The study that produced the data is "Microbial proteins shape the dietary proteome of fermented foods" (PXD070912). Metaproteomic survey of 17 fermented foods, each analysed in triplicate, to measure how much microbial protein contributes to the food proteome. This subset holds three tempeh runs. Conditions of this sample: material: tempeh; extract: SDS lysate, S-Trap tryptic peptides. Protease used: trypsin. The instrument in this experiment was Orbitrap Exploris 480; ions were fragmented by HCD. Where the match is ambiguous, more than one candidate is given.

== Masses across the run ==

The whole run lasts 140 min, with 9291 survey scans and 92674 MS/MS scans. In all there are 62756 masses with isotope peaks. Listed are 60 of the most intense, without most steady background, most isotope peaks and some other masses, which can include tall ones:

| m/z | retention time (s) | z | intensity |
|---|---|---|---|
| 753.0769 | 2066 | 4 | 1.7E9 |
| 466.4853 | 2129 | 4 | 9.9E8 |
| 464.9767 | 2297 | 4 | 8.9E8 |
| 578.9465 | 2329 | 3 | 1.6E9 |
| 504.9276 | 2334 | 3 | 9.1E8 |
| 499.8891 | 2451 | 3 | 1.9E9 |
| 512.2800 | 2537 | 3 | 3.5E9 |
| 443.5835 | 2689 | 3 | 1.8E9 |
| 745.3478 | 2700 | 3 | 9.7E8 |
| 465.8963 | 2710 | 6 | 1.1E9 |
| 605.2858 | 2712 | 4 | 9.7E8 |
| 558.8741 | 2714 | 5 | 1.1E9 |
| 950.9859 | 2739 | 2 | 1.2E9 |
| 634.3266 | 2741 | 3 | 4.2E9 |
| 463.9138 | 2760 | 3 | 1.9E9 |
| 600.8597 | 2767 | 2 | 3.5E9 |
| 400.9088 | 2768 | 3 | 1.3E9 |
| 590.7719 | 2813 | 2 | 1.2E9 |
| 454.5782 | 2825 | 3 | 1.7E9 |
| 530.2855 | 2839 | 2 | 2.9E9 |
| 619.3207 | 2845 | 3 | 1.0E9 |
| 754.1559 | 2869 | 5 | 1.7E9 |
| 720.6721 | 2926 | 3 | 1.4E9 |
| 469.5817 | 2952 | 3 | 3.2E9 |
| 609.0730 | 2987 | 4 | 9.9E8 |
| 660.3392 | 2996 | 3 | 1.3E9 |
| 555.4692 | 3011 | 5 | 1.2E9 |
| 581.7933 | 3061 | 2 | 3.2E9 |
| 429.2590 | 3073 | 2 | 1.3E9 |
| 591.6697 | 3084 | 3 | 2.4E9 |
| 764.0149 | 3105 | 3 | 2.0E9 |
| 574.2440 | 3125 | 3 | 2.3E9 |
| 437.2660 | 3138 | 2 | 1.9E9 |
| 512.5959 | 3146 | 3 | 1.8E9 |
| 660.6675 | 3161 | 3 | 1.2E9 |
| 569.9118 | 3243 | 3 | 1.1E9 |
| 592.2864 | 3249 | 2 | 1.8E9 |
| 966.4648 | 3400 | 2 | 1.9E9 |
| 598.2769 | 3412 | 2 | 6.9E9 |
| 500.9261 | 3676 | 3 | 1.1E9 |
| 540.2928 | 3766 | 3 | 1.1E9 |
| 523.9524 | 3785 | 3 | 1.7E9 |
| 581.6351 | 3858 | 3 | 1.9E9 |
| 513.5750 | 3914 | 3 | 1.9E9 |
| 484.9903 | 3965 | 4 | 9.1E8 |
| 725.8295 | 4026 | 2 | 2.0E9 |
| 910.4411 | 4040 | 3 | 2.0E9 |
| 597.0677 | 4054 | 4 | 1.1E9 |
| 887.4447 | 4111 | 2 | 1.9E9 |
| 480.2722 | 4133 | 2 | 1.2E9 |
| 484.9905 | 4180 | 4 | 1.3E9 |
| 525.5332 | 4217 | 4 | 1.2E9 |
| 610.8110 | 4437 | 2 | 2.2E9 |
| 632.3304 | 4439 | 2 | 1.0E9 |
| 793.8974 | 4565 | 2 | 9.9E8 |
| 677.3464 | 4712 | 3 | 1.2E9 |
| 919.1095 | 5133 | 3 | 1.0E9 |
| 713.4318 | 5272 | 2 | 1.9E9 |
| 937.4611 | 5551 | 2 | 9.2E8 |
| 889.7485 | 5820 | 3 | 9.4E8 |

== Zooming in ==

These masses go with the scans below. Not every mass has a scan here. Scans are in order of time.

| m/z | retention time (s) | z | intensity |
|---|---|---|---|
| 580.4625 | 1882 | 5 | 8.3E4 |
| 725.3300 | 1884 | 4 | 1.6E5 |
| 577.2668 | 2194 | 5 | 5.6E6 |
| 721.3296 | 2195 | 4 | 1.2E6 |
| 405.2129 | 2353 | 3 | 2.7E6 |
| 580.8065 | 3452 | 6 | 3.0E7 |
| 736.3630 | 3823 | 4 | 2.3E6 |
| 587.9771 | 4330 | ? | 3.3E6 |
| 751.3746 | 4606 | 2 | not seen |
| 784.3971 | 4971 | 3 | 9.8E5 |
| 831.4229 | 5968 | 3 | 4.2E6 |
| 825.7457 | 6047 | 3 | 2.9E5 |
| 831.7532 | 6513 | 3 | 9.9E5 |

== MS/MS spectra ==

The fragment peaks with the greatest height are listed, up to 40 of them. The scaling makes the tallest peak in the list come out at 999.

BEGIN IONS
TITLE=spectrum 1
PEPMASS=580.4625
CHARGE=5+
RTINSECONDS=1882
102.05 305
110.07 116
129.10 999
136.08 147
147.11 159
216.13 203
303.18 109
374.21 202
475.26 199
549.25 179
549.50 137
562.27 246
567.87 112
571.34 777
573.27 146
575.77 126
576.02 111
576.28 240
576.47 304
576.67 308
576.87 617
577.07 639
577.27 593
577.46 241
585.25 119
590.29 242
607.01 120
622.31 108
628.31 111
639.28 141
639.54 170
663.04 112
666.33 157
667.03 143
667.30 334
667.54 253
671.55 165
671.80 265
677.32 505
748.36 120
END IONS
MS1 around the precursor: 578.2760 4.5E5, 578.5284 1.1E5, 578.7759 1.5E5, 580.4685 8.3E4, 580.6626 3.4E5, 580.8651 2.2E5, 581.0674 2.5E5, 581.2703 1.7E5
Peak assignments: 102.05 (imm(E)) | 110.07 (imm(H)) | 136.08 (imm(Y)) | 216.13 (b2) | 303.18 (y2) | 374.21 (y3) | 475.26 (y4) | 576.87 (precursor-H2O⁵⁺) | 577.07 (precursor-NH3⁵⁺) | 577.27 (precursor-NH3⁵⁺ isotope) | 585.25 (b11²⁺) | 590.29 (y5) | 628.31 (y11²⁺) | 677.32 (y6) | 748.36 (y7)
Likeliest peptide: SKEASNDHANDM[Oxidation]AQKTKDYASDTAQR
Certainty: 0.90
Competing matches: none in contention

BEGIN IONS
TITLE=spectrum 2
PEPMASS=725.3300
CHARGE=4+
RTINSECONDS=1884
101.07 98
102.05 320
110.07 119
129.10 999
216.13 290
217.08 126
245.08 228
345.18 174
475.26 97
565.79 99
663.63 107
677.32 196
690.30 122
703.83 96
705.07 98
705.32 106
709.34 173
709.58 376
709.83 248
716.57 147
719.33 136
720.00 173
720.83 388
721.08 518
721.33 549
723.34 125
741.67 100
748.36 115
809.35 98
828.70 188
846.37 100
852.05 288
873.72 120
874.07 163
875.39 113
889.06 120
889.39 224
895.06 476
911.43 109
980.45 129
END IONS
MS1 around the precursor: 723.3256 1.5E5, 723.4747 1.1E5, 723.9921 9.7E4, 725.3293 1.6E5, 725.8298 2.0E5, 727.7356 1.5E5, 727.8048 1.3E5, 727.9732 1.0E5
Same neutral mass as scan 1, in a different charge state and at about the same time. Recurring here: that scan's b2, y4, y6 and y7.
Peak assignments: 101.07 (imm(Q)) | 102.05 (imm(E)) | 110.07 (imm(H)) | 216.13 (b2) | 345.18 (b3) | 475.26 (y4) | 677.32 (y6) | 709.34 (precursor-CH4SO⁴⁺) | 720.83 (precursor-H2O⁴⁺) | 721.08 (precursor-NH3⁴⁺) | 721.33 (precursor-NH3⁴⁺ isotope) | 748.36 (y7) | 852.05 (y23³⁺) | 895.06 (y24³⁺) | 911.43 (y8)
Likeliest peptide: SKEASNDHANDM[Oxidation]AQKTKDYASDTAQR
Certainty: 0.60
Competing matches: none in contention

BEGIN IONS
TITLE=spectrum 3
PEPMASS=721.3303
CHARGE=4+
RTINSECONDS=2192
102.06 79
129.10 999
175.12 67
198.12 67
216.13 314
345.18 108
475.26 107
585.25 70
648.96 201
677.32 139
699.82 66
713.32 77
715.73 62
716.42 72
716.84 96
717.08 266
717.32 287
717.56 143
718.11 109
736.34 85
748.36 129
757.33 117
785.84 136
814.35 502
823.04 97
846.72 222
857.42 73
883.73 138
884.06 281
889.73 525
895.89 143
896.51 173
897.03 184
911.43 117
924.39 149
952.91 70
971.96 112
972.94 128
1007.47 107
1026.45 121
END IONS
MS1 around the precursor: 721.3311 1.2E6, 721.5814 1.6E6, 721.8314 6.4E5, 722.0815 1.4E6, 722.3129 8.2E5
Against scan 1, the neutral mass is about 15.98 Da lighter. Recurring here: that scan's b2, b11²⁺, y4, y6 and y7.
Peak assignments: 102.06 (imm(E)) | 175.12 (y1) | 198.12 (b2-H2O) | 216.13 (b2) | 345.18 (b3) | 475.26 (y4) | 585.25 (b11²⁺) | 677.32 (y6) | 717.08 (precursor-NH3⁴⁺) | 717.32 (precursor-NH3⁴⁺ isotope) | 748.36 (y7) | 823.04 (y22³⁺) | 846.72 (y23³⁺) | 857.42 (y15²⁺) | 889.73 (y24³⁺) | 911.43 (y8) | 971.96 (y17²⁺) | 1007.47 (y18²⁺) | 1026.45 (y9)
Likeliest peptide: SKEASNDHANDMAQKTKDYASDTAQR
Certainty: 0.99
Competing matches: none in contention

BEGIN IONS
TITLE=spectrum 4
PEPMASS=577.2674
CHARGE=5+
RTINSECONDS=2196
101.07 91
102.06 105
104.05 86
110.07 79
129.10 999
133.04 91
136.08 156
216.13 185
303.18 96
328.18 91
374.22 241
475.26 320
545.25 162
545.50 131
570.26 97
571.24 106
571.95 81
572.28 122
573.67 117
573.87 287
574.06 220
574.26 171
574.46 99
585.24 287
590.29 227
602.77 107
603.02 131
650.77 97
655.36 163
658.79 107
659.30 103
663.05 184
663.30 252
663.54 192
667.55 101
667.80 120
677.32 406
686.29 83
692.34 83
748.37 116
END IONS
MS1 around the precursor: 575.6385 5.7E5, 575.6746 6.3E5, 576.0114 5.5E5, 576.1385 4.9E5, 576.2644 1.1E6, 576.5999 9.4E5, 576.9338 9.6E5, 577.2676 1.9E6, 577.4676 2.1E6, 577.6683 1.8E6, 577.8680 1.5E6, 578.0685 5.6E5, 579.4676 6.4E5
The same neutral mass as scan 3, in a different charge state and at about the same time. The peaks in common include scan 3's b2, b11²⁺, y4, y6 and y7.
Peak assignments: 101.07 (imm(Q)) | 102.06 (imm(E)) | 104.05 (imm(M)) | 110.07 (imm(H)) | 136.08 (imm(Y)) | 216.13 (b2) | 303.18 (y2) | 374.22 (y3) | 475.26 (y4) | 571.95 (y15³⁺) | 572.28 (y5-H2O) | 573.87 (precursor-NH3⁵⁺) | 574.06 (precursor-NH3⁵⁺ isotope) | 574.26 (precursor-NH3⁵⁺ 2nd isotope) | 574.46 (precursor-NH3⁵⁺ 3rd isotope) | 585.24 (b11²⁺) | 590.29 (y5) | 650.77 (b12²⁺) | 677.32 (y6) | 686.29 (b13²⁺) | 692.34 (y12²⁺) | 748.37 (y7)
Likeliest peptide: SKEASNDHANDMAQKTKDYASDTAQR
Certainty: 0.90
Competing matches: none in contention

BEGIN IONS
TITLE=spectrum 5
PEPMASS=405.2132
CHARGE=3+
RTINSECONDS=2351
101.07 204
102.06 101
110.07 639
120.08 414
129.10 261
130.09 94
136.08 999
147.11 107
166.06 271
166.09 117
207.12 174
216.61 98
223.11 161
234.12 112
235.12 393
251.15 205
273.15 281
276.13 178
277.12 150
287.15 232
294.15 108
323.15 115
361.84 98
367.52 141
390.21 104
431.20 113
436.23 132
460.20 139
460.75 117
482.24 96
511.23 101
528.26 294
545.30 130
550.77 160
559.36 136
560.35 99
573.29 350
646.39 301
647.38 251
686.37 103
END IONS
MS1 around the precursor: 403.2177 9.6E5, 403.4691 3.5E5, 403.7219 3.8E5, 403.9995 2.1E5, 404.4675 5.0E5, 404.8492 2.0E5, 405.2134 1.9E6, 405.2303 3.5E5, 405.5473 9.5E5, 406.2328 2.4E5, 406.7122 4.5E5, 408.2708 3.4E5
Peak assignments: 101.07 (imm(Q)) | 110.07 (imm(H)) | 120.08 (imm(F)) | 166.09 (y1) | 207.12 (internal PH-CO) | 235.12 (internal PH) | 251.15 (b2) | 276.13 (y2-H2O) | 277.12 (y2-NH3) | 287.15 (b5²⁺) | 294.15 (y2) | 323.15 (internal HGQ) | 367.52 (y9³⁺) | 431.20 (y3) | 436.23 (b4) | 460.20 (internal HGQH) | 460.75 (b8²⁺) | 482.24 (y8²⁺) | 511.23 (y4-NH3) | 528.26 (y4) | 545.30 (a5) | 550.77 (y9²⁺) | 573.29 (b5) | 686.37 (b6)
Likeliest peptide: IHGQHLPHQF
Certainty: 0.99
Competing matches: none in contention

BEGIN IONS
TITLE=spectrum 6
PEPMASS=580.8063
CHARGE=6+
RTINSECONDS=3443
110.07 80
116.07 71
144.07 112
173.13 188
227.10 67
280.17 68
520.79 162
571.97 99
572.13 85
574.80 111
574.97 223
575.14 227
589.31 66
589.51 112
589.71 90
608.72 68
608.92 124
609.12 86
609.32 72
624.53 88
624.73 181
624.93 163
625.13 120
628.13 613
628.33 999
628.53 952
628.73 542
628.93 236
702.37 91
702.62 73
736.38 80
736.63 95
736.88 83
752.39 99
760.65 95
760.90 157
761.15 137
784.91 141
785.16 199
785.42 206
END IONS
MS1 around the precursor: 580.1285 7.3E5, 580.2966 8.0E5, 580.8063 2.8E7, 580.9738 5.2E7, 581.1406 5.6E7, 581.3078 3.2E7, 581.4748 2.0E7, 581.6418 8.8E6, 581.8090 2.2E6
Peak assignments: 110.07 (imm(H)) | 116.07 (a1) | 144.07 (b1) | 227.10 (b2-H2O) | 520.79 (y9²⁺) | 752.39 (y20³⁺)
Likeliest peptide: [Acetyl]-TTVPPHSVQVHTTTHRYEAGVVPPARFEAPR
Certainty: 0.60
Competing matches: none in contention

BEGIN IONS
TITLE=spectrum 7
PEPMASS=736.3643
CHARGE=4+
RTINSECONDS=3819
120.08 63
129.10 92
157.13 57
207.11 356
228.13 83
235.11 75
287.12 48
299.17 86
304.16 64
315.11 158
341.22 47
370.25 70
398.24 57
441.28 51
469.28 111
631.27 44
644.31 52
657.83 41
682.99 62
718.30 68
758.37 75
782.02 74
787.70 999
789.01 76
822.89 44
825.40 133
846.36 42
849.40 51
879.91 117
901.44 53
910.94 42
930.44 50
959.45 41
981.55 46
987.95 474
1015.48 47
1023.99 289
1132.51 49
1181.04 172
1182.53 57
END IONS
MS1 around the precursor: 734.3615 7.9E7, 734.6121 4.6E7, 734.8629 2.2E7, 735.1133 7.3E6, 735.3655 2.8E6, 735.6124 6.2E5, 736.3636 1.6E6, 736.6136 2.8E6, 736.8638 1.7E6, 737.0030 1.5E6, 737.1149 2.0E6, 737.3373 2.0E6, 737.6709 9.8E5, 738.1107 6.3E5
Peak assignments: 120.08 (imm(F)) | 228.13 (internal GVA) | 299.17 (b4) | 315.11 (internal PGC[Carbamidomethyl]) | 341.22 (internal ALGV) | 398.24 (b5) | 441.28 (a6) | 469.28 (b6) | 657.83 (y11²⁺) | 682.99 (y17³⁺) | 787.70 (y20³⁺) | 825.40 (y21³⁺) | 910.94 (y15²⁺) | 1015.48 (y17-NH3²⁺) | 1023.99 (y17²⁺) | 1132.51 (y19²⁺) | 1181.04 (y20²⁺)
Likeliest peptide: GALGVAIPGC[Carbamidomethyl]PETFEEPQEQSNRRGSR
Certainty: 0.90
Competing matches: none in contention

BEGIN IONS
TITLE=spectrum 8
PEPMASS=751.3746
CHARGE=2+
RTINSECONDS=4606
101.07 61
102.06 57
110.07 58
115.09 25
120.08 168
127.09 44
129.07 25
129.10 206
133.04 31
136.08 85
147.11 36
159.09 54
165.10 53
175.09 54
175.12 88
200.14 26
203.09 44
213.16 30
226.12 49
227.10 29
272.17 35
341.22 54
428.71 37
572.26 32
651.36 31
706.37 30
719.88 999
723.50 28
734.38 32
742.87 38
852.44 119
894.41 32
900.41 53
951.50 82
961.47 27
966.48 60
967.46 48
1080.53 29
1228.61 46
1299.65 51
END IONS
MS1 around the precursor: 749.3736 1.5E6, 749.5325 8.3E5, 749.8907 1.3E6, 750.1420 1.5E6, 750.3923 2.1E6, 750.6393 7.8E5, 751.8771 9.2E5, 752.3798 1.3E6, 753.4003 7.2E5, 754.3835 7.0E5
Peak assignments: 101.07 (imm(Q)) | 120.08 (imm(F)) | 136.08 (imm(Y)) | 175.09 (a2) | 175.12 (y1) | 203.09 (b2) | 272.17 (y2) | 852.44 (y7) | 951.50 (y8) | 1228.61 (y11) | 1299.65 (y12)
Likeliest peptide: AMAGGYVGQTFFPR
Certainty: 0.90
Competing matches: none in contention

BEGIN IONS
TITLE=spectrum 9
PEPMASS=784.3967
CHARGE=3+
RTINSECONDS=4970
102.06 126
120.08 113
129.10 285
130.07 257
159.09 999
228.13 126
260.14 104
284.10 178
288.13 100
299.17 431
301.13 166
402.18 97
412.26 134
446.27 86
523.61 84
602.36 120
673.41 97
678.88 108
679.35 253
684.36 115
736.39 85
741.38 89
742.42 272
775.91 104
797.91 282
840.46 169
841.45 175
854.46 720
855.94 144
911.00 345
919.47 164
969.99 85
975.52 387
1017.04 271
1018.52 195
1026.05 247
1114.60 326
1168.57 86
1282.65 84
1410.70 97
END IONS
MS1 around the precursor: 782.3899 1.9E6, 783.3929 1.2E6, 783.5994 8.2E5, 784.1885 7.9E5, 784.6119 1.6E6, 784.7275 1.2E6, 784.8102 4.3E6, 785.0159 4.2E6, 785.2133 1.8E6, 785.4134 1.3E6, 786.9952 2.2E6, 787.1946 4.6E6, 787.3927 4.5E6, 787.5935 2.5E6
Peak assignments: 102.06 (imm(E)) | 120.08 (imm(F)) | 919.47 (y18²⁺) | 969.99 (y19²⁺) | 1018.52 (y20²⁺) | 1282.65 (y11)
Likeliest peptide: VTDPTGAGGAEIDITTVEKSFSR
Certainty: 0.60
Competing matches: none in contention

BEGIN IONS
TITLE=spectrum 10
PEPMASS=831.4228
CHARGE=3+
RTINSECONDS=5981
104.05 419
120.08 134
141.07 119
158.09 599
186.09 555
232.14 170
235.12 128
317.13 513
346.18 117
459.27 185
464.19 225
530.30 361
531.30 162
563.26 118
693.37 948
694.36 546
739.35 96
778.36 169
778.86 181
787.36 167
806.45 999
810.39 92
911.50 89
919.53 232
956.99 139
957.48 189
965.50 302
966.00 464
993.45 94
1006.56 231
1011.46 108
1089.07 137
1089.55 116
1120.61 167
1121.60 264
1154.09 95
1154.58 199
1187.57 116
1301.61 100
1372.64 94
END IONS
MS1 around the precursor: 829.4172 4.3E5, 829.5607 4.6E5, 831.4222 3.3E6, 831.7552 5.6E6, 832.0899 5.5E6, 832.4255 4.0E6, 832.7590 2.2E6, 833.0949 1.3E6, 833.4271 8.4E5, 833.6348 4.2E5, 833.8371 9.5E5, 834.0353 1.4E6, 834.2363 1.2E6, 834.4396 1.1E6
Peak assignments: 104.05 (imm(M)) | 120.08 (imm(F)) | 158.09 (a2) | 186.09 (b2) | 232.14 (y2) | 235.12 (internal PH) | 317.13 (b3) | 346.18 (y3) | 459.27 (y4) | 464.19 (b4) | 530.30 (y5) | 563.26 (b5) | 693.37 (y6) | 739.35 (internal PHYNLN) | 778.36 (b14-H2O²⁺) | 778.86 (b14-H2O²⁺ isotope) | 787.36 (b14²⁺) | 806.45 (y7) | 919.53 (y8) | 956.99 (y17-NH3²⁺) | 957.48 (y17-NH3²⁺ isotope) | 965.50 (y17²⁺) | 966.00 (y17²⁺ isotope) | 1006.56 (y9) | 1120.61 (y10) | 1154.09 (y20²⁺) | 1187.57 (b10) | 1301.61 (b11) | 1372.64 (b12)
Likeliest peptide: NAMFVPHYNLNANSIIYALNGR
Certainty: 0.99
Competing matches: none in contention

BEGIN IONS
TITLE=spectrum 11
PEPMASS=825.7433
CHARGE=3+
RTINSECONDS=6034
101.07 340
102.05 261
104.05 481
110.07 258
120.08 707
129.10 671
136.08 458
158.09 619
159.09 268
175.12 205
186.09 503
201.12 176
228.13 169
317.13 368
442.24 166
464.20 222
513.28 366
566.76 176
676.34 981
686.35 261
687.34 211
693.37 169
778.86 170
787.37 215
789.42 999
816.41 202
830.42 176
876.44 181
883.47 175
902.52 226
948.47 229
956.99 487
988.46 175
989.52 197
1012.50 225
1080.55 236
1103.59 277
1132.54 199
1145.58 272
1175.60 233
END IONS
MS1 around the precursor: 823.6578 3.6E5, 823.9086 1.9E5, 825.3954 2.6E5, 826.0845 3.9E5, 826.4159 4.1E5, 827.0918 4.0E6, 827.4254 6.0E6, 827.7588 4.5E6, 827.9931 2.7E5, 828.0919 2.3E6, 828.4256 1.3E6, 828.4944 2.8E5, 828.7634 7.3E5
Compared with scan 10, this peptide measures about 17.04 Da lighter. The peaks in common include that scan's b2, b3, b4 and b14²⁺. Shifted by that mass, divided by the ion's charge: scan 10's y5 to 513.28, y6 to 676.34, y7 to 789.42, y10 to 1103.59, y17²⁺ to 956.99.
Peak assignments: 104.05 (imm(M)) | 110.07 (imm(H)) | 120.08 (imm(F)) | 136.08 (imm(Y)) | 158.09 (a2) | 175.12 (y1) | 186.09 (b2) | 201.12 (internal SI) | 228.13 (internal NL) | 317.13 (b3) | 442.24 (y4) | 464.20 (b4) | 513.28 (y5) | 676.34 (y6) | 778.86 (b14-NH3²⁺) | 787.37 (b14²⁺) | 789.42 (y7) | 902.52 (y8) | 948.47 (y17-NH3²⁺) | 956.99 (y17²⁺) | 1103.59 (y10) | 1145.58 (y20²⁺)
Likeliest peptide: NAMFVPHYNLNANSIIYALN[Ammonia-loss]GR
Certainty: 0.70
Competing matches: none in contention

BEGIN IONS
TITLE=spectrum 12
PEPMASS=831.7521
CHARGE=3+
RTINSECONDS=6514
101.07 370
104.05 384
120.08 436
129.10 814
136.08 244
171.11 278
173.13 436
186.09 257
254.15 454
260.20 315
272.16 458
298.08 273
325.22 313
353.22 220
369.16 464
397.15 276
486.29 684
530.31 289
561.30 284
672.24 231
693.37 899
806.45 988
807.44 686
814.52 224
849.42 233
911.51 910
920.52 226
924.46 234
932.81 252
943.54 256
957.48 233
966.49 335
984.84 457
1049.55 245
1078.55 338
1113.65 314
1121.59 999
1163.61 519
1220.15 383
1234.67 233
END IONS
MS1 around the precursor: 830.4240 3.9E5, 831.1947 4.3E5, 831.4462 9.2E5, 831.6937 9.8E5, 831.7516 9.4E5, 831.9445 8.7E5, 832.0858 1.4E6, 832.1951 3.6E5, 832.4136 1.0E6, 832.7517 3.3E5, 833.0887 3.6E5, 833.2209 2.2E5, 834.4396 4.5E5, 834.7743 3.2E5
Peak assignments: 104.05 (imm(M)) | 120.08 (imm(F)) | 136.08 (imm(Y)) | 186.09 (b2) | 530.31 (y5) | 561.30 (y10²⁺) | 693.37 (y6) | 806.45 (y7) | 957.48 (y17-NH3²⁺) | 1121.59 (y10)
Likeliest peptide: NAMFVPHYNLNAN[Deamidated]SIIYALNGR
Certainty: 0.35
Competing matches: none in contention

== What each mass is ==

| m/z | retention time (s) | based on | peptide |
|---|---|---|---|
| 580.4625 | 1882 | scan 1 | SKEASNDHANDM[Oxidation]AQKTKDYASDTAQR |
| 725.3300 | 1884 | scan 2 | SKEASNDHANDM[Oxidation]AQKTKDYASDTAQR (uncertain) |
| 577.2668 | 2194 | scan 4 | SKEASNDHANDMAQKTKDYASDTAQR |
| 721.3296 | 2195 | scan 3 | SKEASNDHANDMAQKTKDYASDTAQR |
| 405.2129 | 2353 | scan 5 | IHGQHLPHQF |
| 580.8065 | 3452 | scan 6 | [Acetyl]-TTVPPHSVQVHTTTHRYEAGVVPPARFEAPR (uncertain) |
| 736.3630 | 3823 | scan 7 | GALGVAIPGC[Carbamidomethyl]PETFEEPQEQSNRRGSR |
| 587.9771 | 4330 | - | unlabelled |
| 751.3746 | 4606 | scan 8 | AMAGGYVGQTFFPR |
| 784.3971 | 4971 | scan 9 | VTDPTGAGGAEIDITTVEKSFSR (uncertain) |
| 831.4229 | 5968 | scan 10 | NAMFVPHYNLNANSIIYALNGR |
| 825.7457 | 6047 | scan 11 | NAMFVPHYNLNANSIIYALN[Ammonia-loss]GR (uncertain) |
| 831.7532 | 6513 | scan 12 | NAMFVPHYNLNAN[Deamidated]SIIYALNGR (only a guess) |